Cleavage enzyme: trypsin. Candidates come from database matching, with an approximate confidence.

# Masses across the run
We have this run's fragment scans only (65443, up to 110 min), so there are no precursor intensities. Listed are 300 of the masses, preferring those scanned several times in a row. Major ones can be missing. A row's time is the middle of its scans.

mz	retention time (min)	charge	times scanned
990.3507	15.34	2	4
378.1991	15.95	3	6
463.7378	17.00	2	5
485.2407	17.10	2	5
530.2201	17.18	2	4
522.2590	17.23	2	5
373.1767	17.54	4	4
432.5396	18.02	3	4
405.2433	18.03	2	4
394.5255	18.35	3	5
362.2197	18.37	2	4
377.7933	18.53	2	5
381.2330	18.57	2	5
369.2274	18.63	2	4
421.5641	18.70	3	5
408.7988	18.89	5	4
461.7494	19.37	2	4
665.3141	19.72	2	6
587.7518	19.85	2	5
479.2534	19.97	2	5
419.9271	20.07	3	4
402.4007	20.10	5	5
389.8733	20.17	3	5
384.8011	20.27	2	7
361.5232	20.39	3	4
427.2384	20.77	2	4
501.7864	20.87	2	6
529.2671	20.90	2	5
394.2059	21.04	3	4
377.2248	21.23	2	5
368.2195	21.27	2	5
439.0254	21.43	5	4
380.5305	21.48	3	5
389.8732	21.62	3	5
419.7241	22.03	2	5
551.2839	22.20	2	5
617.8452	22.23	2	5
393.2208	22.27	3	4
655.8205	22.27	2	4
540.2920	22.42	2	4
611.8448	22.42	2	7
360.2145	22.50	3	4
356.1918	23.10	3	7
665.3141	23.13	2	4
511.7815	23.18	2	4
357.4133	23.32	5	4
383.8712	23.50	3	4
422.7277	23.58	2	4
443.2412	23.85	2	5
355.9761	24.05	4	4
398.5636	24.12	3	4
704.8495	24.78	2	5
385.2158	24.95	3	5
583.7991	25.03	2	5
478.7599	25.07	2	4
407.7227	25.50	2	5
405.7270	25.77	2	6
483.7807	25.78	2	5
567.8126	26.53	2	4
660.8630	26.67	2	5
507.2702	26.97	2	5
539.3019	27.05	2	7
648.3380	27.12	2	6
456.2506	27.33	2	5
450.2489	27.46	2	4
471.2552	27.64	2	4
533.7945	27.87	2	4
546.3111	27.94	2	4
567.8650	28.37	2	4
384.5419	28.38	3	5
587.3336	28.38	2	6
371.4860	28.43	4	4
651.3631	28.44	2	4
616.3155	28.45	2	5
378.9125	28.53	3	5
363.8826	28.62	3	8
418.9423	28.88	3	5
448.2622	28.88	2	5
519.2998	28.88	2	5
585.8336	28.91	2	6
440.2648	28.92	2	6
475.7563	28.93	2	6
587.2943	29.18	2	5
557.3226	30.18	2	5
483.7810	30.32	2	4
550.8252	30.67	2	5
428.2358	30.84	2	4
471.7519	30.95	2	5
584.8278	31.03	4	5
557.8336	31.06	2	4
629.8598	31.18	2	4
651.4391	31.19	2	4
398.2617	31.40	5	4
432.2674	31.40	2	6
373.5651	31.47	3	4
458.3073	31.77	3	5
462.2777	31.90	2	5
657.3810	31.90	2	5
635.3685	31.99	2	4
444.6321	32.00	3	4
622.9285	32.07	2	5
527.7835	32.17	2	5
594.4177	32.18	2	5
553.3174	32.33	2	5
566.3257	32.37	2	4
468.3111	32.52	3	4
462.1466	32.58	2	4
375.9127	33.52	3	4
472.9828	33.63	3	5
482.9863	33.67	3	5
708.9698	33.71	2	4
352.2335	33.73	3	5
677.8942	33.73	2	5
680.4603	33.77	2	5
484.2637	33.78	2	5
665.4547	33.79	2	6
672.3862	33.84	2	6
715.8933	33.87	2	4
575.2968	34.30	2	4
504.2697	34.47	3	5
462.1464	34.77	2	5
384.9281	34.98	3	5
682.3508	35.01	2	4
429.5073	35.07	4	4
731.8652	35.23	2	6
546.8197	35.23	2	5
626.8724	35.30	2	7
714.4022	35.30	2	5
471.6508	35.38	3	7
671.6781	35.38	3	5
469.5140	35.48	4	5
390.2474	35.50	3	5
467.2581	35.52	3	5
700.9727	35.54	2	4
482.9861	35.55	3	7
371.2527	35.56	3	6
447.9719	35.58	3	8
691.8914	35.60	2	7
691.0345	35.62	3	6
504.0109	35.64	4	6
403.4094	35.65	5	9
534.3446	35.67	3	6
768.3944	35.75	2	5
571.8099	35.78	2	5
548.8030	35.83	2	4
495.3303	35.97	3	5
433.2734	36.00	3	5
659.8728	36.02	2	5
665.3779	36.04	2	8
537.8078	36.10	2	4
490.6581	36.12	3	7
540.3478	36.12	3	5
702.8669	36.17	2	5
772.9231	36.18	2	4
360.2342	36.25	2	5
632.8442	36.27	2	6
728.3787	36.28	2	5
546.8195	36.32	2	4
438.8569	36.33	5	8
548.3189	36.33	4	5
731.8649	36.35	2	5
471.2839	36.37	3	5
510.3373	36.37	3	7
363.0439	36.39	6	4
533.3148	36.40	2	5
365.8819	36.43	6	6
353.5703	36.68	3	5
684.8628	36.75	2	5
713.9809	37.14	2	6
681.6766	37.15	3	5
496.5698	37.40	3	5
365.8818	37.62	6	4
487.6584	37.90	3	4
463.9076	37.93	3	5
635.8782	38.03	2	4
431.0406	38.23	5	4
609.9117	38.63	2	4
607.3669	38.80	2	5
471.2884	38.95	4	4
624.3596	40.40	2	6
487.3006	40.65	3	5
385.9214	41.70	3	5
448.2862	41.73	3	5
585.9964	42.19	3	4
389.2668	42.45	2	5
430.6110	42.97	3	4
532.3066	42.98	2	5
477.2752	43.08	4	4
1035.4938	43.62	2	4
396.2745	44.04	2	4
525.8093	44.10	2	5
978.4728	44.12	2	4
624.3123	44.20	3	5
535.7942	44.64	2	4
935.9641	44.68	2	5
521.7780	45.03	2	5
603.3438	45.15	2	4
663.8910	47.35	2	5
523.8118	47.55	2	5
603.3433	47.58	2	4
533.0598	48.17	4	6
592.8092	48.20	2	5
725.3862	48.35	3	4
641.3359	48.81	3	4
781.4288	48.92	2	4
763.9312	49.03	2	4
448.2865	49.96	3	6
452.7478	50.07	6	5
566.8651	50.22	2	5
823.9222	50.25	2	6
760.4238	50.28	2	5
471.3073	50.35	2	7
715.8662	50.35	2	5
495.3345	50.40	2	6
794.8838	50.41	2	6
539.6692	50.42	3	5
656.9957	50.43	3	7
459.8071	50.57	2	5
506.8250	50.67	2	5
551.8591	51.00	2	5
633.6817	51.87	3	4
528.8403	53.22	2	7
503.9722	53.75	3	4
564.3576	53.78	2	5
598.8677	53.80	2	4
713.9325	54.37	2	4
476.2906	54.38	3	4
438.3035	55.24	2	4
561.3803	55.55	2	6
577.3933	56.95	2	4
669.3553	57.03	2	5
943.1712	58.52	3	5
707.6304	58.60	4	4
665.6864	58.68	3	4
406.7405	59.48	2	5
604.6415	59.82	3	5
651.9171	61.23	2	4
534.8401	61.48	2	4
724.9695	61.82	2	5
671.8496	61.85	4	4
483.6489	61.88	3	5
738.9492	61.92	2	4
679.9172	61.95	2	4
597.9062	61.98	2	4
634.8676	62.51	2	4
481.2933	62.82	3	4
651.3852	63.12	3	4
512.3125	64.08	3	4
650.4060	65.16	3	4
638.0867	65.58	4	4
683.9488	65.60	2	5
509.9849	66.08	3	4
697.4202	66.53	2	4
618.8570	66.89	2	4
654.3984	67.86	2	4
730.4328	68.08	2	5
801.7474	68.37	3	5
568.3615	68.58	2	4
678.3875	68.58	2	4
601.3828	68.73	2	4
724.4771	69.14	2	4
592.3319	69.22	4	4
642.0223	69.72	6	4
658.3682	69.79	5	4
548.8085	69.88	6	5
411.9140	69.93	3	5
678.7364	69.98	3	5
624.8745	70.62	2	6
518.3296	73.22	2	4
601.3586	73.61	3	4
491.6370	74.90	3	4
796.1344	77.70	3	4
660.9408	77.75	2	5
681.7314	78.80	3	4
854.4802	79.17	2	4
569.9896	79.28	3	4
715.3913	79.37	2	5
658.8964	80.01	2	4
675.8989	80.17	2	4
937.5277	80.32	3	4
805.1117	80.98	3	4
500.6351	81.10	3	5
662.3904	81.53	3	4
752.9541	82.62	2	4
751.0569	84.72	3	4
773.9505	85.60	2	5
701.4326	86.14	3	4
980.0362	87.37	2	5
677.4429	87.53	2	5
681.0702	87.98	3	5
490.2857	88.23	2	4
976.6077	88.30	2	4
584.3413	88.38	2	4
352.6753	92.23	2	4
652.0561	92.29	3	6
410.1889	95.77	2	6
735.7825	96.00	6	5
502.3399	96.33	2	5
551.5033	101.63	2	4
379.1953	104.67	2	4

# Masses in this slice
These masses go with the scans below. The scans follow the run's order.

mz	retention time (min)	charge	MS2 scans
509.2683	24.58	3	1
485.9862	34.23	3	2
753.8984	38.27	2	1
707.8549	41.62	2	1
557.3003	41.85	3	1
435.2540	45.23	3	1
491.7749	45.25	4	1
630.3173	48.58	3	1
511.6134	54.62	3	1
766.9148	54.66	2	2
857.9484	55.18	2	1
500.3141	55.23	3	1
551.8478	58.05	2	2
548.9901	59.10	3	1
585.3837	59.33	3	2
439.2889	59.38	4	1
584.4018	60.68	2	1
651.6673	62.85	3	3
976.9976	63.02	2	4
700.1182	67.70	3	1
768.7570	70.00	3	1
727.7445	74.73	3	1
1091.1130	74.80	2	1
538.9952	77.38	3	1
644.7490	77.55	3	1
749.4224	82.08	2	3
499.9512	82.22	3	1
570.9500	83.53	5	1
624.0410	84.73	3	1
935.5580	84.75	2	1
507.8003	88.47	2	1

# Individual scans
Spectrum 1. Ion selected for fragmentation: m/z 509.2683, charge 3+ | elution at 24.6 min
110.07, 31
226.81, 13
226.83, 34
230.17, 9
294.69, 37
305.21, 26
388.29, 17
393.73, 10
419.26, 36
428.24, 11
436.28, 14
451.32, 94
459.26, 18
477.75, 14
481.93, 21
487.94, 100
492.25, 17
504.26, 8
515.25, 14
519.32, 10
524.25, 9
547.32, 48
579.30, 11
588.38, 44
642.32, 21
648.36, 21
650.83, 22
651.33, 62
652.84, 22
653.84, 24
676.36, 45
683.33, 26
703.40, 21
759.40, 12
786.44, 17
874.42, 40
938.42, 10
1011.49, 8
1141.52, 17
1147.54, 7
Putative IDs:
  (tmtpro)-NQEM(ox)DHK(tmtpro) 0.99
Identified fragments: 110.07 (Imm-H), 294.69 (y(2)++), 305.21 (intact tag), 419.26 (b(1)+), 451.32 (y(1)+), 487.94 (precursor-CH4SO+++), 519.32 (a(2)+), 547.32 (b(2)+), 588.38 (y(2)+), 648.36 (a(3)+), 676.36 (b(3)+), 703.40 (y(3)+), 759.40 (b(4)-CH4SO+), 786.44 (y(4)-CH4SO+), 874.42 (b(5)-CH4SO+), 938.42 (b(5)+), 1011.49 (b(6)-CH4SO+)

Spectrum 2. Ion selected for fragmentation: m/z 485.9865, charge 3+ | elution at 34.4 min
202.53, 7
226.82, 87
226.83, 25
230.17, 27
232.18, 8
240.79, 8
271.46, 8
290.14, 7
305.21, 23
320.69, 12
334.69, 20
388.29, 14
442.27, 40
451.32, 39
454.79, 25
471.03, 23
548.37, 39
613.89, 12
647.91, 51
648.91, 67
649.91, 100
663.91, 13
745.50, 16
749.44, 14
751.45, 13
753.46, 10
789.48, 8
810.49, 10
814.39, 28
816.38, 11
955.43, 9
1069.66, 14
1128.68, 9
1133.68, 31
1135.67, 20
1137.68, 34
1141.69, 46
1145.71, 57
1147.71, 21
Putative IDs: unassigned

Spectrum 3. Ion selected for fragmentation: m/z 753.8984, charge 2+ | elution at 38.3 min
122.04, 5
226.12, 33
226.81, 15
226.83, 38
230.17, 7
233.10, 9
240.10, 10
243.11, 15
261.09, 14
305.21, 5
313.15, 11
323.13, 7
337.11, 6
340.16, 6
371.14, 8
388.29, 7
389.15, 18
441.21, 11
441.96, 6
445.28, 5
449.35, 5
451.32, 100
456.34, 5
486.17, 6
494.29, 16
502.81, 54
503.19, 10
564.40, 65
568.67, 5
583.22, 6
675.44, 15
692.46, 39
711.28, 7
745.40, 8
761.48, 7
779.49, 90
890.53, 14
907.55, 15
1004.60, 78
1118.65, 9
Putative IDs:
  MEQNPQSQLK(tmtpro) 0.99
Identified fragments: 226.12 (PQ internal), 233.10 (a(2)+), 243.11 (QN internal), 261.09 (b(2)+), 305.21 (intact tag), 313.15 (PQS internal), 340.16 (QNP internal), 371.14 (b(3)-H2O+), 389.15 (b(3)+), 441.21 (PQSQ internal), 445.28 (y(5)-H2O++), 451.32 (y(1)+), 486.17 (b(4)-NH3+), 494.29 (y(6)-NH3++), 502.81 (y(6)++), 503.19 (b(4)+), 564.40 (y(2)+), 583.22 (b(5)-NH3+), 675.44 (y(3)-NH3+), 692.46 (y(3)+), 711.28 (b(6)-NH3+), 761.48 (y(4)-H2O+), 779.49 (y(4)+), 890.53 (y(5)-NH3+), 907.55 (y(5)+), 1004.60 (y(6)+), 1118.65 (y(7)+)

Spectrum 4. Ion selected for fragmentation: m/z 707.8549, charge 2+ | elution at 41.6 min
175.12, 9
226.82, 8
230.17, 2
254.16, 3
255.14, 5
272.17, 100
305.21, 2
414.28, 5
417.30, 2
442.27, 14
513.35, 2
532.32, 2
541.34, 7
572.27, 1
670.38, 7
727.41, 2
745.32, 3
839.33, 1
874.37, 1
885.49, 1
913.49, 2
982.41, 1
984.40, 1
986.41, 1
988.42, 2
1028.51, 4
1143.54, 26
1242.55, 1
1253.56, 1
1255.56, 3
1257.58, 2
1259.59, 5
Putative IDs:
  (tmtpro)-HVEGWDDPR 0.99
Identified fragments: 175.12 (y(1)+), 254.16 (y(2)-H2O+), 255.14 (y(2)-NH3+), 272.17 (y(2)+), 305.21 (intact tag), 414.28 (a(1)+), 442.27 (b(1)+), 513.35 (a(2)+), 541.34 (b(2)+), 572.27 (b(7)++), 670.38 (b(3)+), 727.41 (b(4)+), 745.32 (y(6)+), 874.37 (y(7)+), 885.49 (a(5)+), 913.49 (b(5)+), 1028.51 (b(6)+), 1143.54 (b(7)+)

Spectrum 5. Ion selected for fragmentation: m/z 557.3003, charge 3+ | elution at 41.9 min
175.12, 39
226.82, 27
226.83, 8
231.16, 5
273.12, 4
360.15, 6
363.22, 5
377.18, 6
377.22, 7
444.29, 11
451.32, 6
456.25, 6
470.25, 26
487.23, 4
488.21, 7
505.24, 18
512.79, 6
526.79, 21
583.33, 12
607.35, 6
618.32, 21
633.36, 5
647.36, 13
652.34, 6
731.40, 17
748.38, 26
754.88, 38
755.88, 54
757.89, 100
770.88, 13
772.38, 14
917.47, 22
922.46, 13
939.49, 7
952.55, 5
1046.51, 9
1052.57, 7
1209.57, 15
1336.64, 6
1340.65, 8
Putative IDs:
  (tmtpro)-RYEGEIIQSDR 0.50
  (tmtpro)-RYEGEILQSDR 0.50
These differ only by I and L, which have the same mass.
Identified fragments for the first candidate: 175.12 (y(1)+), 231.16 (b(1)++), 273.12 (y(2)-NH3+), 360.15 (y(3)-NH3+), 377.18 (y(3)+), 377.22 (b(3)++), 470.25 (b(5)++), 487.23 (y(4)-H2O+), 488.21 (y(4)-NH3+), 505.24 (y(4)+), 526.79 (b(6)++), 583.33 (b(7)++), 607.35 (b(2)-NH3+), 618.32 (y(5)+), 647.36 (b(8)++), 731.40 (y(6)+), 748.38 (b(10)++), 917.47 (y(8)+), 922.46 (b(5)-NH3+), 939.49 (b(5)+), 1046.51 (y(9)+), 1052.57 (b(6)+), 1209.57 (y(10)+)

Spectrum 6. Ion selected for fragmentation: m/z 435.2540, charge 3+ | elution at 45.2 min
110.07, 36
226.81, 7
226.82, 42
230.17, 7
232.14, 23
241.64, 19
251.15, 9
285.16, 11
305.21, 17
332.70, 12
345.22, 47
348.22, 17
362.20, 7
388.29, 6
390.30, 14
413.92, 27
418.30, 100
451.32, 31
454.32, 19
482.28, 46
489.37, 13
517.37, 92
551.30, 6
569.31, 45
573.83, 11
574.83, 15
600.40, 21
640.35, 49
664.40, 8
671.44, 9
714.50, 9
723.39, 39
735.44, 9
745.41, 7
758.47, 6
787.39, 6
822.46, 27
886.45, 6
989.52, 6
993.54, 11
Putative IDs: unknown

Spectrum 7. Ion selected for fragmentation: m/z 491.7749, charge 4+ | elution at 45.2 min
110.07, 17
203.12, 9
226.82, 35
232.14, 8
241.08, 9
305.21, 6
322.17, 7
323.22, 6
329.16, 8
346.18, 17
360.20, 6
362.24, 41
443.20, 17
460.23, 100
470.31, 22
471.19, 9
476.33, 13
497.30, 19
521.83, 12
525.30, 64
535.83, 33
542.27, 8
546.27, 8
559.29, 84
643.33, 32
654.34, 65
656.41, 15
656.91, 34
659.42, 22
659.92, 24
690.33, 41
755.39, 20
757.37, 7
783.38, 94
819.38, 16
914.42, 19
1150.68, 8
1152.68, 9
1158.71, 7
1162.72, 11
Putative IDs:
  (tmtpro)-K(tmtpro)TTMHNPWQGR 0.90
Identified fragments: 110.07 (Imm-H), 232.14 (y(2)+), 305.21 (intact tag), 322.17 (y(5)++), 360.20 (y(3)+), 470.31 (b(3)++), 535.83 (b(4)++), 546.27 (y(4)+), 643.33 (y(5)+), 757.37 (y(6)+)
Likely co-fragmented peptide: (tmtpro)-GYEEMVNNGR [z=3] - 346.18 (y(3)+), 460.23 (y(4)+), 525.30 (b(2)+), 559.29 (y(5)+), 654.34 (b(3)+), 690.33 (y(6)+), 783.38 (b(4)+), 819.38 (y(7)+), 914.42 (b(5)+)

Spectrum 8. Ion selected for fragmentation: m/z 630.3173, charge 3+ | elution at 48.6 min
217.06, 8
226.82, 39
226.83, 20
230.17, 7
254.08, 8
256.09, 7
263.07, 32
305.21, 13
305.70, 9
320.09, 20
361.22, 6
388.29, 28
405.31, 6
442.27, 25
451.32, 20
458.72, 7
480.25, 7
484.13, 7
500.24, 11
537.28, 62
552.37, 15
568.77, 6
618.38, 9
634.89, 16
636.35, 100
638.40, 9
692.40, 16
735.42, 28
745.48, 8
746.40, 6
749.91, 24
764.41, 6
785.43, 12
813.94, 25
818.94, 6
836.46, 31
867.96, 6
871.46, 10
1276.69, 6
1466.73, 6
Putative IDs:
  M(ox)DGADDK(tmtpro)TVVGASFR 0.99
Identified fragments: 256.09 (b(3)-CH4SO+), 263.07 (b(2)+), 305.21 (intact tag), 320.09 (b(3)+), 480.25 (y(4)+), 537.28 (y(5)+), 568.77 (b(8)-H2O++), 634.89 (y(9)++), 636.35 (y(6)+), 692.40 (y(10)++), 735.42 (y(7)+), 749.91 (y(11)++), 764.41 (DDK(tmtpro)T internal), 785.43 (y(12)++), 813.94 (y(13)++), 836.46 (y(8)+), 871.46 (y(14)++)

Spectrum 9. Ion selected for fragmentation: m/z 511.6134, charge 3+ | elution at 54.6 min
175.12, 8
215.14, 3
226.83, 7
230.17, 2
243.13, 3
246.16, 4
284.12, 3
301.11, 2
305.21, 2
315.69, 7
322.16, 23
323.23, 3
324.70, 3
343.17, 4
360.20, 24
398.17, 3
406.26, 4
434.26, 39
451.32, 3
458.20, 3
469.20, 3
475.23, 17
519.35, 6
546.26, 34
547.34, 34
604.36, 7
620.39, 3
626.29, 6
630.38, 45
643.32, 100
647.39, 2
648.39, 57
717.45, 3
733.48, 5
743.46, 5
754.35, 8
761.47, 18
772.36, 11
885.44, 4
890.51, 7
Putative IDs:
  (tmtpro)-EITLEPADNAR 0.99
Identified fragments: 175.12 (y(1)+), 215.14 (IT internal), 243.13 (LE internal), 246.16 (y(2)+), 284.12 (PAD internal), 301.11 (ADN internal), 305.21 (intact tag), 322.16 (y(6)++), 343.17 (y(3)-NH3+), 360.20 (y(3)+), 398.17 (PADN internal), 406.26 (a(1)+), 434.26 (b(1)+), 458.20 (y(4)-NH3+), 469.20 (PADNA internal), 475.23 (y(4)+), 519.35 (a(2)+), 546.26 (y(5)+), 547.34 (b(2)+), 620.39 (a(3)+), 626.29 (y(6)-NH3+), 630.38 (b(3)-H2O+), 643.32 (y(6)+), 648.39 (b(3)+), 733.48 (a(4)+), 743.46 (b(4)-H2O+), 754.35 (y(7)-H2O+), 761.47 (b(4)+), 772.36 (y(7)+), 885.44 (y(8)+), 890.51 (b(5)+)

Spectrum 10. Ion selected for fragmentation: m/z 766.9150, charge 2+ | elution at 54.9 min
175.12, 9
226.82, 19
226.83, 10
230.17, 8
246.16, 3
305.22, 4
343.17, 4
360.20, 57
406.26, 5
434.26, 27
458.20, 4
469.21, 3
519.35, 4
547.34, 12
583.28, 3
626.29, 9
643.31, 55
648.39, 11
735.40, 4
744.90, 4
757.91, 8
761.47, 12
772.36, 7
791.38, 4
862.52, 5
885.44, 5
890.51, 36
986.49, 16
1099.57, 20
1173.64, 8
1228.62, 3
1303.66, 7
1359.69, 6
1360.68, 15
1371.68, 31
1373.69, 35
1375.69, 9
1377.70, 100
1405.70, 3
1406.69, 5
The same neutral mass as scan 9, at another charge and at about the same time. Recurring here: that scan's b(4)+, b(5)+, y(1)+, y(2)+, y(3)+, y(6)+, y(7)+ and y(8)+.
Putative IDs:
  (tmtpro)-EITLEPADNAR 0.99
Identified fragments: 175.12 (y(1)+), 246.16 (y(2)+), 305.22 (intact tag), 343.17 (y(3)-NH3+), 360.20 (y(3)+), 406.26 (a(1)+), 434.26 (b(1)+), 458.20 (y(4)-NH3+), 469.21 (PADNA internal), 519.35 (a(2)+), 547.34 (b(2)+), 626.29 (y(6)-NH3+), 643.31 (y(6)+), 648.39 (b(3)+), 757.91 (precursor-H2O++), 761.47 (b(4)+), 772.36 (y(7)+), 862.52 (a(5)+), 885.44 (y(8)+), 890.51 (b(5)+), 986.49 (y(9)+), 1099.57 (y(10)+), 1173.64 (b(8)+)

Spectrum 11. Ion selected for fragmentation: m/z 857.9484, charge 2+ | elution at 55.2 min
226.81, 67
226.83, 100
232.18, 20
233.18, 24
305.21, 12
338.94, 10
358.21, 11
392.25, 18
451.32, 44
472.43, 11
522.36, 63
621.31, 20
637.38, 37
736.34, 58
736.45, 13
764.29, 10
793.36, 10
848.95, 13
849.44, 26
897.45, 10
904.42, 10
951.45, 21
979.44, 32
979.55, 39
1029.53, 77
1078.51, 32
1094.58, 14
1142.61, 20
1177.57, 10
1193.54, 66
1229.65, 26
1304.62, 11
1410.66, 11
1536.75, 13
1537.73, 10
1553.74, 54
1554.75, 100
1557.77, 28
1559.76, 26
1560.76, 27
Putative IDs:
  (tmtpro)-SNDDGWVDAK(tmtpro) 0.99
Identified fragments: 305.21 (intact tag), 392.25 (b(1)+), 451.32 (y(1)+), 522.36 (y(2)+), 621.31 (b(3)+), 637.38 (y(3)+), 736.34 (b(4)+), 736.45 (y(4)+), 793.36 (b(5)+), 848.95 (precursor-H2O++), 849.44 (precursor-NH3++), 951.45 (a(6)+), 979.44 (b(6)+), 979.55 (y(6)+), 1078.51 (b(7)+), 1094.58 (y(7)+), 1193.54 (b(8)+)

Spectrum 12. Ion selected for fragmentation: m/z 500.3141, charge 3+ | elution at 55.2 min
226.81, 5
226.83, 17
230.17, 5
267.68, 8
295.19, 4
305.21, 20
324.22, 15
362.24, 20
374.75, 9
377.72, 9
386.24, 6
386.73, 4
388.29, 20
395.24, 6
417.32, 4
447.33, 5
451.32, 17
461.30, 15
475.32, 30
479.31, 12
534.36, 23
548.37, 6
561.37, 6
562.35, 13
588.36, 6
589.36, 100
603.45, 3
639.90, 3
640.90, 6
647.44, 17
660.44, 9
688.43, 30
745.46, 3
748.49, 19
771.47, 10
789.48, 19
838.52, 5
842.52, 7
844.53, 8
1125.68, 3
Putative IDs:
  (tmtpro)-GISRRSSK(tmtpro) 0.45
Identified fragments: 305.21 (intact tag), 362.24 (b(1)+), 447.33 (a(2)+), 451.32 (y(1)+), 475.32 (b(2)+), 534.36 (a(3)+), 562.35 (b(3)+)

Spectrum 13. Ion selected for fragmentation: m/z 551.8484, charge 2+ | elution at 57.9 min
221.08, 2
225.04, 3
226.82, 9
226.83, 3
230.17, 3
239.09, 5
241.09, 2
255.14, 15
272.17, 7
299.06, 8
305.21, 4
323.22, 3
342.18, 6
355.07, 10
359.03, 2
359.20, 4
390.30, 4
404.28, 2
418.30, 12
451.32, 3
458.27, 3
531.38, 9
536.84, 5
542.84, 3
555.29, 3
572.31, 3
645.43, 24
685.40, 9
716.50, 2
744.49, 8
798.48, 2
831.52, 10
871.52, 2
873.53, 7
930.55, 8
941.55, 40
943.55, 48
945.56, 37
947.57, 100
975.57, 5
Putative IDs:
  (tmtpro)-ILNVSPR 0.99
Identified fragments: 255.14 (y(2)-NH3+), 272.17 (y(2)+), 305.21 (intact tag), 342.18 (y(3)-NH3+), 359.20 (y(3)+), 390.30 (a(1)+), 418.30 (b(1)+), 458.27 (y(4)+), 531.38 (b(2)+), 542.84 (precursor-H2O++), 555.29 (y(5)-NH3+), 572.31 (y(5)+), 645.43 (b(3)+), 685.40 (y(6)+), 716.50 (a(4)+), 744.49 (b(4)+), 831.52 (b(5)+)

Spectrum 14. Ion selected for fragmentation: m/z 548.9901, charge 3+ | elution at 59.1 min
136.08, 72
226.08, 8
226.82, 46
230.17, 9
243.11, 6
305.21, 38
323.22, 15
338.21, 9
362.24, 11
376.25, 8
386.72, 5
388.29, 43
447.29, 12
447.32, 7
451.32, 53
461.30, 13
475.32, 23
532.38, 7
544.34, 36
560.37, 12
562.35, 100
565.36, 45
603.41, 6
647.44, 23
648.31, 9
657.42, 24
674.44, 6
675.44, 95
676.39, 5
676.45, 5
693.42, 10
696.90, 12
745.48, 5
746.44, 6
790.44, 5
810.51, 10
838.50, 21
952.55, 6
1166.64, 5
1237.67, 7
Putative IDs:
  (tmtpro)-GLSLYNQNK(tmtpro) 0.99
Identified fragments: 136.08 (Imm-Y), 243.11 (NQ internal), 305.21 (intact tag), 362.24 (b(1)+), 447.32 (a(2)+), 451.32 (y(1)+), 475.32 (b(2)+), 544.34 (b(3)-H2O+), 562.35 (b(3)+), 565.36 (y(2)+), 647.44 (a(4)+), 657.42 (b(4)-H2O+), 675.44 (b(4)+), 676.39 (y(3)-NH3+), 693.42 (y(3)+), 790.44 (y(4)-NH3+), 810.51 (a(5)+), 838.50 (b(5)+), 952.55 (b(6)+)

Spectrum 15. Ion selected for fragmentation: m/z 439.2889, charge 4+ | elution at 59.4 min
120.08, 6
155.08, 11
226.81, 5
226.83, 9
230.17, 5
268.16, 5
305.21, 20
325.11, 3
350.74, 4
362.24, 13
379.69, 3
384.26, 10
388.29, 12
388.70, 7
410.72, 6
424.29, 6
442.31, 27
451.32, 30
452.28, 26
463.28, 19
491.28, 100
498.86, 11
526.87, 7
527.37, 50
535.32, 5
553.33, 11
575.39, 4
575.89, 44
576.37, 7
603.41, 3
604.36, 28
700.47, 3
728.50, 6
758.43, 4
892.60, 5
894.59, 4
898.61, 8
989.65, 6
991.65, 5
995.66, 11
Putative IDs:
  (tmtpro)-GEIPGLK(tmtpro)K(tmtpro) 0.99
Identified fragments: 155.08 (PG internal), 268.16 (IPG internal), 305.21 (intact tag), 362.24 (b(1)+), 384.26 (y(5)+++), 442.31 (y(2)++), 451.32 (y(1)+), 463.28 (a(2)+), 491.28 (b(2)+), 498.86 (y(3)++), 527.37 (y(4)++), 575.89 (y(5)++), 576.37 (a(3)+), 603.41 (GLK(tmtpro) internal), 604.36 (b(3)+), 700.47 (PGLK(tmtpro) internal), 758.43 (b(5)+)

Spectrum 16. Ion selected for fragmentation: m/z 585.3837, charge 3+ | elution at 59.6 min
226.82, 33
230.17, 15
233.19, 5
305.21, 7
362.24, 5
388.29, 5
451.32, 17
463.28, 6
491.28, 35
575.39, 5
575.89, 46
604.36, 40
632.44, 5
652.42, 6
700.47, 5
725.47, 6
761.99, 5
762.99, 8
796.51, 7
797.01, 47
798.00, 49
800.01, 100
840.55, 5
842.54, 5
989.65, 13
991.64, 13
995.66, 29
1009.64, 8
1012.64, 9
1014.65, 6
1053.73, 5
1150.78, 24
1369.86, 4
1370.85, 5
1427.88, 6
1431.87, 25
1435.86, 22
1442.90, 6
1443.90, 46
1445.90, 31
Same neutral mass as scan 15, in a different charge state and at about the same time. Shared peaks include that scan's b(1)+, b(2)+, b(3)+, y(1)+ and y(5)++.
Putative IDs:
  (tmtpro)-GEIPGLK(tmtpro)K(tmtpro) 0.99
Identified fragments: 305.21 (intact tag), 362.24 (b(1)+), 451.32 (y(1)+), 463.28 (a(2)+), 491.28 (b(2)+), 575.89 (y(5)++), 604.36 (b(3)+), 632.44 (y(6)++), 652.42 (b(7)++), 700.47 (PGLK(tmtpro) internal), 1053.73 (y(4)+), 1150.78 (y(5)+)

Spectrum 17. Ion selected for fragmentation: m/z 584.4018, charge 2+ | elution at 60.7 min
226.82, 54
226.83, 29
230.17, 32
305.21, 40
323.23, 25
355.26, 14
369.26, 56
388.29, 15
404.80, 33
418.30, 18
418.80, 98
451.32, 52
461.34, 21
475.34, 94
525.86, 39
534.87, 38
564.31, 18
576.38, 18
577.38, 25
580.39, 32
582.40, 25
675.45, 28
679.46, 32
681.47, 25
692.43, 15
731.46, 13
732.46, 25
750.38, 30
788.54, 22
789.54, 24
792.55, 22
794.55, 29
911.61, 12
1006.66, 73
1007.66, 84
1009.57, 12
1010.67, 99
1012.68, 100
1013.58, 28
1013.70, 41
Putative IDs: unknown

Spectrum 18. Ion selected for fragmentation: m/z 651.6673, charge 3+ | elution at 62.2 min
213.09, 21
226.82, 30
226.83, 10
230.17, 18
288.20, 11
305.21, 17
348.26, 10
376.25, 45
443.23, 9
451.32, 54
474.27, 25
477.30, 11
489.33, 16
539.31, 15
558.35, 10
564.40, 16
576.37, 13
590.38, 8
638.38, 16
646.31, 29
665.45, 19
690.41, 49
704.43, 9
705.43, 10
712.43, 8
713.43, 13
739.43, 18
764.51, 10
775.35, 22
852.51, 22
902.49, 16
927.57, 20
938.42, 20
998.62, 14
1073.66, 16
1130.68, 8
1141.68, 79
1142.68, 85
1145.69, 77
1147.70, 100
Putative IDs:
  (tmtpro)-ALSNPDLYEGDGELR 0.99
Identified fragments: 288.20 (y(2)+), 305.21 (intact tag), 348.26 (a(1)+), 376.25 (b(1)+), 474.27 (y(4)+), 489.33 (b(2)+), 558.35 (b(3)-H2O+), 576.37 (b(3)+), 646.31 (y(6)+), 690.41 (b(4)+), 775.35 (y(7)+), 902.49 (b(6)+), 938.42 (y(8)+)

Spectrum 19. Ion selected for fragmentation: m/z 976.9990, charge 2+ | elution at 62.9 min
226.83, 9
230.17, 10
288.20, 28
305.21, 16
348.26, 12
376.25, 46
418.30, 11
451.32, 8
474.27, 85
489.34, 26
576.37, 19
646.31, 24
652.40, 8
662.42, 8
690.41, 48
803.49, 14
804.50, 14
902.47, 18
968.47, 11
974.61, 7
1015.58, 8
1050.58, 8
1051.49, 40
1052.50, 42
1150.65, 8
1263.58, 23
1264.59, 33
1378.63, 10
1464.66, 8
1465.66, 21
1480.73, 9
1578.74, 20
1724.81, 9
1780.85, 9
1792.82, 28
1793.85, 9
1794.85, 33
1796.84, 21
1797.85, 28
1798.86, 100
Same neutral mass as scan 18, at another charge. The peaks in common include scan 18's b(1)+, b(2)+, b(3)+, b(4)+, y(2)+, y(4)+ and y(6)+.
Putative IDs:
  (tmtpro)-ALSNPDLYEGDGELR 0.99
Identified fragments: 288.20 (y(2)+), 305.21 (intact tag), 348.26 (a(1)+), 376.25 (b(1)+), 474.27 (y(4)+), 489.34 (b(2)+), 576.37 (b(3)+), 646.31 (y(6)+), 662.42 (a(4)+), 690.41 (b(4)+), 968.47 (precursor-NH3++), 1015.58 (b(7)+), 1051.49 (y(9)+), 1052.50 (y(9)+ isotope), 1263.58 (y(11)+), 1264.59 (y(11)+ isotope), 1464.66 (y(13)+)

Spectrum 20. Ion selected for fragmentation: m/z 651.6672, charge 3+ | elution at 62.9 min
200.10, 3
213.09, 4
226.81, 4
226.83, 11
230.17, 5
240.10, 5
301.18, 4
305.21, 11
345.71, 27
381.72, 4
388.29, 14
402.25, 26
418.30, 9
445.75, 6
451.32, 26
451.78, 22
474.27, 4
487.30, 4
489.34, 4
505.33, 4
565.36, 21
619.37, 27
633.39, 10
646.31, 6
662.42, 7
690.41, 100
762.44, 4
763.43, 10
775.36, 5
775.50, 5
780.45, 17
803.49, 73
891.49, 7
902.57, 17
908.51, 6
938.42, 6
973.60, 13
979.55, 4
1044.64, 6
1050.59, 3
The same precursor as scan 18. Recurring here: that scan's b(2)+, b(4)+, y(4)+, y(6)+, y(7)+ and y(8)+.
Putative IDs:
  (tmtpro)-ALSNPDLYEGDGELR 0.90
Identified fragments: 305.21 (intact tag), 474.27 (y(4)+), 489.34 (b(2)+), 646.31 (y(6)+), 662.42 (a(4)+), 690.41 (b(4)+), 775.36 (y(7)+), 938.42 (y(8)+)
Likely co-fragmented peptide: (tmtpro)-LSNALVAAQQSNK(tmtpro) [z=3] - 451.32 (y(1)+), 505.33 (b(2)+), 565.36 (y(2)+), 619.37 (b(3)+), 780.45 (y(4)+), 803.49 (b(5)+), 908.51 (y(5)+), 973.60 (b(7)+), 979.55 (y(6)+), 1044.64 (b(8)+), 1050.59 (y(7)+)

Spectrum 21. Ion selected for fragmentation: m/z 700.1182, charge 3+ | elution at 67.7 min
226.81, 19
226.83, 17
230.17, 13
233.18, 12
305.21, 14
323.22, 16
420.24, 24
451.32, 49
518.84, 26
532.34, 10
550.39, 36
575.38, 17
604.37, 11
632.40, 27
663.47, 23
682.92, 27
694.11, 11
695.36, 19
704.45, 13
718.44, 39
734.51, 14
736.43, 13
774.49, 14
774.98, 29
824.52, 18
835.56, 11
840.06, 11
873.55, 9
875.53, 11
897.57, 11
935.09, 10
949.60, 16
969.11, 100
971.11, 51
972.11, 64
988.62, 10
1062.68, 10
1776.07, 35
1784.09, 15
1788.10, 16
Putative IDs:
  (tmtpro)-DIAK(tmtpro)INTAIVK(tmtpro) 0.99
Identified fragments: 305.21 (intact tag), 420.24 (b(1)+), 451.32 (y(1)+), 518.84 (b(4)++), 550.39 (y(2)+), 575.38 (b(5)++), 604.37 (b(3)+), 632.40 (b(6)++), 663.47 (y(3)+), 682.92 (b(7)++), 694.11 (precursor-H2O+++), 718.44 (b(8)++), 734.51 (y(4)+), 774.98 (b(9)++), 824.52 (b(10)++), 835.56 (y(5)+), 840.06 (y(10)++), 949.60 (y(6)+), 1062.68 (y(7)+)

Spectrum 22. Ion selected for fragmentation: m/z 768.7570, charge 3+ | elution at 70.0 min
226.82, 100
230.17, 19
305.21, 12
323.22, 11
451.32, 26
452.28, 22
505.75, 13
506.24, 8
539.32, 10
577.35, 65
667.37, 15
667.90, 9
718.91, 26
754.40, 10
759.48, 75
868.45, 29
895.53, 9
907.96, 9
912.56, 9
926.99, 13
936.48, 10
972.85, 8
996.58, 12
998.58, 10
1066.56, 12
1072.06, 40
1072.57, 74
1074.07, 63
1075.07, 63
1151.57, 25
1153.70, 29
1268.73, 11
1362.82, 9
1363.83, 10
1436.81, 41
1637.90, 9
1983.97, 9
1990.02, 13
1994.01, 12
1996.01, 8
Putative IDs:
  (tmtpro)-FSQSNPADGALSAFRK(tmtpro) 0.99
Identified fragments: 305.21 (intact tag), 451.32 (y(1)+), 452.28 (b(1)+), 539.32 (b(2)+), 577.35 (y(8)++), 667.37 (b(3)+), 718.91 (y(11)++), 754.40 (b(4)+), 868.45 (b(5)+), 895.53 (y(5)-NH3+), 912.56 (y(5)+), 926.99 (y(15)++), 1151.57 (b(8)+), 1153.70 (y(8)+), 1268.73 (y(9)+), 1436.81 (y(11)+), 1637.90 (y(13)+)

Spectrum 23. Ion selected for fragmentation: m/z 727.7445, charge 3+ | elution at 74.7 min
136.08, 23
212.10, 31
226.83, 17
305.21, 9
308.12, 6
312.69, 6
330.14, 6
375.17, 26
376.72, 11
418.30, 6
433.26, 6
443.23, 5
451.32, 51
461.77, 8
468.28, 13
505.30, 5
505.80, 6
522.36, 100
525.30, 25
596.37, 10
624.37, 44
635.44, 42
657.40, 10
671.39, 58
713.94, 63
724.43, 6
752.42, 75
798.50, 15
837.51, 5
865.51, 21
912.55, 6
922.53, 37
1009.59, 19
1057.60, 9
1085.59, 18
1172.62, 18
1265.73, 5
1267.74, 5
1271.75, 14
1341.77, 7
Putative IDs:
  (tmtpro)-YGVQIGYSPNYLAK(tmtpro) 0.99
Identified fragments: 136.08 (Imm-Y), 212.10 (PN internal), 305.21 (intact tag), 308.12 (GYS internal), 375.17 (PNY internal), 451.32 (y(1)+), 468.28 (b(1)+), 505.30 (y(6)++), 505.80 (y(6)++ isotope), 522.36 (y(2)+), 525.30 (b(2)+), 596.37 (a(3)+), 624.37 (b(3)+), 635.44 (y(3)+), 724.43 (a(4)+), 752.42 (b(4)+), 798.50 (y(4)+), 837.51 (a(5)+), 865.51 (b(5)+), 912.55 (y(5)+), 922.53 (b(6)+), 1009.59 (y(6)+), 1057.60 (a(7)+), 1085.59 (b(7)+), 1172.62 (b(8)+)

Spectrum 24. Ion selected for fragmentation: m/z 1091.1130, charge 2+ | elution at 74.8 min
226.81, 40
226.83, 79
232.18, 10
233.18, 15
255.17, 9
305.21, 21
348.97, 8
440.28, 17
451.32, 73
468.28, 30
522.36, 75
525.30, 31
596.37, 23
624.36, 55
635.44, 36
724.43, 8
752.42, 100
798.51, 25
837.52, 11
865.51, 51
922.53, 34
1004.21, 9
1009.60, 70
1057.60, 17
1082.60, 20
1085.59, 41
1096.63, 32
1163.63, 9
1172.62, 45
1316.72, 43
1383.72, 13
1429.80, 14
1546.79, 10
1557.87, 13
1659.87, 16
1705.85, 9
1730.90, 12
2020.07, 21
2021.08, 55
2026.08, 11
The same neutral mass as scan 23, in a different charge state and at about the same time. Recurring here: that scan's b(6)+, b(7)+, b(8)+, y(1)+, y(2)+, y(3)+, y(4)+ and y(6)+.
Putative IDs:
  (tmtpro)-YGVQIGYSPNYLAK(tmtpro) 0.99
Identified fragments: 305.21 (intact tag), 440.28 (a(1)+), 451.32 (y(1)+), 468.28 (b(1)+), 522.36 (y(2)+), 525.30 (b(2)+), 596.37 (a(3)+), 624.36 (b(3)+), 635.44 (y(3)+), 724.43 (a(4)+), 752.42 (b(4)+), 798.51 (y(4)+), 837.52 (a(5)+), 865.51 (b(5)+), 922.53 (b(6)+), 1009.60 (y(6)+), 1057.60 (a(7)+), 1082.60 (precursor-NH3++), 1085.59 (b(7)+), 1096.63 (y(7)+), 1172.62 (b(8)+), 1316.72 (y(9)+), 1383.72 (b(10)+), 1429.80 (y(10)+), 1546.79 (b(11)+), 1557.87 (y(11)+), 1659.87 (b(12)+), 1730.90 (b(13)+)

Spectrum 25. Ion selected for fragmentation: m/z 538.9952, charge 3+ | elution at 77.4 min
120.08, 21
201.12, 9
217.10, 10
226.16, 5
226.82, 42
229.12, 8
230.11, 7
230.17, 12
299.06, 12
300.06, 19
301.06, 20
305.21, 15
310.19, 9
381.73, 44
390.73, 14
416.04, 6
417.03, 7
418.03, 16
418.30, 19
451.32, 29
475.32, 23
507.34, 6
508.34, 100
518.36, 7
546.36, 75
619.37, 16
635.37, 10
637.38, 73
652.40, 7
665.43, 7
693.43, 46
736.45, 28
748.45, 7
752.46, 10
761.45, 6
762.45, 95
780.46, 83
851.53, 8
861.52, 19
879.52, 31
Putative IDs:
  (tmtpro)-LGAFSVVEGK(tmtpro) 0.99
Identified fragments: 120.08 (Imm-F), 201.12 (VE-CO internal), 226.16 (y(1)++), 229.12 (VE internal), 305.21 (intact tag), 310.19 (y(3)-H2O++), 418.30 (b(1)+), 451.32 (y(1)+), 475.32 (b(2)+), 508.34 (y(2)+), 518.36 (a(3)+), 546.36 (b(3)+), 619.37 (y(3)-H2O+), 637.38 (y(3)+), 665.43 (a(4)+), 693.43 (b(4)+), 736.45 (y(4)+), 752.46 (a(5)+), 762.45 (b(5)-H2O+), 780.46 (b(5)+), 851.53 (a(6)+), 861.52 (b(6)-H2O+), 879.52 (b(6)+)

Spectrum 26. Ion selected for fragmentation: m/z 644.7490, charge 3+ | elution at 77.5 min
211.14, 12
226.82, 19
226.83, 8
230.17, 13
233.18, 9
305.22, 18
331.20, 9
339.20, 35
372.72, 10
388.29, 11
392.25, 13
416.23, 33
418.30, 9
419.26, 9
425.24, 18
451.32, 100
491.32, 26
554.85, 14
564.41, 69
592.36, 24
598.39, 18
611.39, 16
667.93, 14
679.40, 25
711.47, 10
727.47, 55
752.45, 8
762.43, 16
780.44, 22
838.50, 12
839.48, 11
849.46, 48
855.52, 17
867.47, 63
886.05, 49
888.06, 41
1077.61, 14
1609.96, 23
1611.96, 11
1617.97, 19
Putative IDs:
  (tmtpro)-LK(tmtpro)EELLFK(tmtpro) 0.99
Identified fragments: 305.22 (intact tag), 418.30 (b(1)+), 451.32 (y(1)+), 554.85 (b(4)++), 598.39 (y(2)+), 611.39 (b(5)++), 667.93 (b(6)++), 711.47 (y(3)+)

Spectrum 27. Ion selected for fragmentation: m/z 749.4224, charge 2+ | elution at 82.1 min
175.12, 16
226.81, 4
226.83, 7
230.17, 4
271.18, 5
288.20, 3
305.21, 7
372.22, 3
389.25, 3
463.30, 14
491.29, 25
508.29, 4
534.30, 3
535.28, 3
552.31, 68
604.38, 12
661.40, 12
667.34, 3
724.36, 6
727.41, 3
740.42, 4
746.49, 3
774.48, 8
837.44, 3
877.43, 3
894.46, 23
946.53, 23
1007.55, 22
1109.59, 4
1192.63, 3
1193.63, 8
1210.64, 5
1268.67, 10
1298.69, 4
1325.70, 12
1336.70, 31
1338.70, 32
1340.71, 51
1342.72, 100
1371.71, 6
Putative IDs:
  (tmtpro)-WIGIGDYTIR 0.99
Identified fragments: 175.12 (y(1)+), 271.18 (y(2)-NH3+), 288.20 (y(2)+), 305.21 (intact tag), 372.22 (y(3)-NH3+), 389.25 (y(3)+), 463.30 (a(1)+), 491.29 (b(1)+), 534.30 (y(4)-H2O+), 535.28 (y(4)-NH3+), 552.31 (y(4)+), 604.38 (b(2)+), 661.40 (b(3)+), 667.34 (y(5)+), 724.36 (y(6)+), 740.42 (precursor-H2O++), 746.49 (a(4)+), 774.48 (b(4)+), 837.44 (y(7)+), 877.43 (y(8)-NH3+), 894.46 (y(8)+), 946.53 (b(6)+), 1007.55 (y(9)+), 1109.59 (b(7)+), 1192.63 (b(8)-H2O+), 1210.64 (b(8)+)

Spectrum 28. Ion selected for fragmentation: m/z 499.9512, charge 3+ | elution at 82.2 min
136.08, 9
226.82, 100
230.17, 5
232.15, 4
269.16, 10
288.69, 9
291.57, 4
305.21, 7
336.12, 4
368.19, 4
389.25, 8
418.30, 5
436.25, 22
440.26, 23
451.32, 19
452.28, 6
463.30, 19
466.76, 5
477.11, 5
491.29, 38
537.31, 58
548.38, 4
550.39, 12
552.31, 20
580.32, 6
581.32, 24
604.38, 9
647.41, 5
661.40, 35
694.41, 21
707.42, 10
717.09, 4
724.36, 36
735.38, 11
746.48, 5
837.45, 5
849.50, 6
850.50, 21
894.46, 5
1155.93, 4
Same neutral mass as scan 27, at another charge and at about the same time. The peaks in common include that scan's b(1)+, b(2)+, b(3)+, y(3)+, y(4)+, y(6)+, y(7)+ and y(8)+.
Putative IDs:
  (tmtpro)-WIGIGDYTIR 0.99
Identified fragments: 136.08 (Imm-Y), 305.21 (intact tag), 389.25 (y(3)+), 463.30 (a(1)+), 491.29 (b(1)+), 552.31 (y(4)+), 604.38 (b(2)+), 661.40 (b(3)+), 724.36 (y(6)+), 837.45 (y(7)+), 894.46 (y(8)+)
Likely co-fragmented peptide: (tmtpro)-FELVGIPPAPR [z=3] - 440.26 (y(4)+), 537.31 (y(5)+), 581.32 (b(2)+), 694.41 (b(3)+), 707.42 (y(7)+), 850.50 (b(5)+)

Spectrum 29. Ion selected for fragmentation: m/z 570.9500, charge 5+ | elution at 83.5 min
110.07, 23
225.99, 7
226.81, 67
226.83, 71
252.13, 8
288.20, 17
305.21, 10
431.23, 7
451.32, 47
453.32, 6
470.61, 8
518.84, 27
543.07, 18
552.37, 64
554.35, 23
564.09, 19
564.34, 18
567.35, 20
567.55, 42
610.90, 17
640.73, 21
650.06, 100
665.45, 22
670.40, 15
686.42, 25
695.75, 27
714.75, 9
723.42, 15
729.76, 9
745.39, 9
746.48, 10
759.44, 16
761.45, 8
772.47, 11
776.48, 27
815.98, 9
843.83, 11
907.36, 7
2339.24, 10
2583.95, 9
Putative IDs:
  (tmtpro)-K(tmtpro)GLEAIITDRIEHTLTK(tmtpro) 0.99
Identified fragments: 110.07 (Imm-H), 305.21 (intact tag), 451.32 (y(1)+), 518.84 (b(4)++), 552.37 (y(2)+), 554.35 (b(5)++), 564.34 (y(7)-H2O++), 567.35 (precursor-H2O^5), 567.55 (precursor-NH3^5), 610.90 (b(6)++), 650.06 (b(12)+++), 665.45 (y(3)+), 695.75 (b(13)+++), 759.44 (y(10)++), 815.98 (y(11)++)

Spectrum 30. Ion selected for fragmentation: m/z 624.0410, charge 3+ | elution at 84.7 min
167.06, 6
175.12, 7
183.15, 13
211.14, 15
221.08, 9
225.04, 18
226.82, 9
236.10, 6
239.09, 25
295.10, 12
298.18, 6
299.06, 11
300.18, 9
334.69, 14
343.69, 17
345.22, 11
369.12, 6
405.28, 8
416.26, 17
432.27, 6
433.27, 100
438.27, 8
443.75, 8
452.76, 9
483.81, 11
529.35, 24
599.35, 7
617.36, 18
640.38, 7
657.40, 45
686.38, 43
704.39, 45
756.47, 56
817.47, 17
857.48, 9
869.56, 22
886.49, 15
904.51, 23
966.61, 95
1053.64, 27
Putative IDs:
  (tmtpro)-QPSSLSPLVQLAGIR 0.99
Identified fragments: 175.12 (y(1)+), 183.15 (PL-CO internal), 211.14 (PL internal), 298.18 (LSP internal), 345.22 (y(3)+), 405.28 (a(1)+), 416.26 (y(4)+), 433.27 (b(1)+), 438.27 (PLVQ internal), 483.81 (y(9)++), 529.35 (y(5)+), 599.35 (b(3)-H2O+), 617.36 (b(3)+), 640.38 (y(6)-NH3+), 657.40 (y(6)+), 686.38 (b(4)-H2O+), 704.39 (b(4)+), 756.47 (y(7)+), 817.47 (b(5)+), 869.56 (y(8)+), 886.49 (b(6)-H2O+), 904.51 (b(6)+), 966.61 (y(9)+), 1053.64 (y(10)+)

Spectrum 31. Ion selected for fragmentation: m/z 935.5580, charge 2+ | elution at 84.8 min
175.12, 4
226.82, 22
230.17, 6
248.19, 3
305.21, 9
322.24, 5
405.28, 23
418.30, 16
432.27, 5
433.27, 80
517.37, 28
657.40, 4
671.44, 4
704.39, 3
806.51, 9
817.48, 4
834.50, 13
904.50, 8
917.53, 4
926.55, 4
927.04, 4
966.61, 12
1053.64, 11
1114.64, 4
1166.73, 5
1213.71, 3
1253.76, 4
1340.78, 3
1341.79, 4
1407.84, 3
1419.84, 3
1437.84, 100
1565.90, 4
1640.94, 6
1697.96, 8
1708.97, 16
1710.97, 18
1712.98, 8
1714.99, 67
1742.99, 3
The same neutral mass as scan 30, in a different charge state and at about the same time. Recurring here: that scan's b(1)+, b(4)+, b(5)+, b(6)+, y(1)+, y(6)+, y(9)+ and y(10)+.
Putative IDs:
  (tmtpro)-QPSSLSPLVQLAGIR 0.99
Identified fragments: 175.12 (y(1)+), 305.21 (intact tag), 405.28 (a(1)+), 433.27 (b(1)+), 657.40 (y(6)+), 704.39 (b(4)+), 817.48 (b(5)+), 904.50 (b(6)+), 926.55 (precursor-H2O++), 927.04 (precursor-NH3++), 966.61 (y(9)+), 1053.64 (y(10)+), 1114.64 (b(8)+), 1166.73 (y(11)+), 1213.71 (b(9)+), 1253.76 (y(12)+), 1340.78 (y(13)+), 1341.79 (y(13)+ isotope), 1419.84 (y(14)-H2O+), 1437.84 (y(14)+), 1565.90 (b(13)-NH3+)

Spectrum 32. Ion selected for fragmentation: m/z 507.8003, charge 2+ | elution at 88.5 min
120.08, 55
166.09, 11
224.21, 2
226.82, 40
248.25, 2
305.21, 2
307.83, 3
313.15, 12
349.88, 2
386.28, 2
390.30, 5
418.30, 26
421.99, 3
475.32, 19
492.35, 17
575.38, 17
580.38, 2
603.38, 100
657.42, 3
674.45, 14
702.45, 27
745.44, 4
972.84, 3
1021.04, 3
Putative IDs: no confident match

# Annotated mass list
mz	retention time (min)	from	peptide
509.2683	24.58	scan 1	(tmtpro)-NQEM(ox)DHK(tmtpro)
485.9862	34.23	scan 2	unlabelled
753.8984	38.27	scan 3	MEQNPQSQLK(tmtpro)
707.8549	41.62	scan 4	(tmtpro)-HVEGWDDPR
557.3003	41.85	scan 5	(tmtpro)-RYEGEIIQSDR (I or L uncertain)
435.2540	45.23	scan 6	unlabelled
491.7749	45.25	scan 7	(tmtpro)-K(tmtpro)TTMHNPWQGR
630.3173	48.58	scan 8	M(ox)DGADDK(tmtpro)TVVGASFR
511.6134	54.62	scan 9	(tmtpro)-EITLEPADNAR
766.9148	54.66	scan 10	(tmtpro)-EITLEPADNAR
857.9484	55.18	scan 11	(tmtpro)-SNDDGWVDAK(tmtpro)
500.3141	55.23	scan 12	(tmtpro)-GISRRSSK(tmtpro) (only a guess)
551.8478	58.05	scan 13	(tmtpro)-ILNVSPR
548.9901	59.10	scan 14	(tmtpro)-GLSLYNQNK(tmtpro)
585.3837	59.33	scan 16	(tmtpro)-GEIPGLK(tmtpro)K(tmtpro)
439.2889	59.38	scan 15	(tmtpro)-GEIPGLK(tmtpro)K(tmtpro)
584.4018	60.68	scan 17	unlabelled
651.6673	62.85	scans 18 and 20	(tmtpro)-ALSNPDLYEGDGELR
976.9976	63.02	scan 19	(tmtpro)-ALSNPDLYEGDGELR
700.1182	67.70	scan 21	(tmtpro)-DIAK(tmtpro)INTAIVK(tmtpro)
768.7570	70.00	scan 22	(tmtpro)-FSQSNPADGALSAFRK(tmtpro)
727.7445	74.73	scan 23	(tmtpro)-YGVQIGYSPNYLAK(tmtpro)
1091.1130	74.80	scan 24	(tmtpro)-YGVQIGYSPNYLAK(tmtpro)
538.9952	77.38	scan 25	(tmtpro)-LGAFSVVEGK(tmtpro)
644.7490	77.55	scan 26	(tmtpro)-LK(tmtpro)EELLFK(tmtpro)
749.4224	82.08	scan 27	(tmtpro)-WIGIGDYTIR
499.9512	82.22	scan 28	(tmtpro)-WIGIGDYTIR
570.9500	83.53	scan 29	(tmtpro)-K(tmtpro)GLEAIITDRIEHTLTK(tmtpro)
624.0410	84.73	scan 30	(tmtpro)-QPSSLSPLVQLAGIR
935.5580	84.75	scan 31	(tmtpro)-QPSSLSPLVQLAGIR
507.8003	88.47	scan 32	unlabelled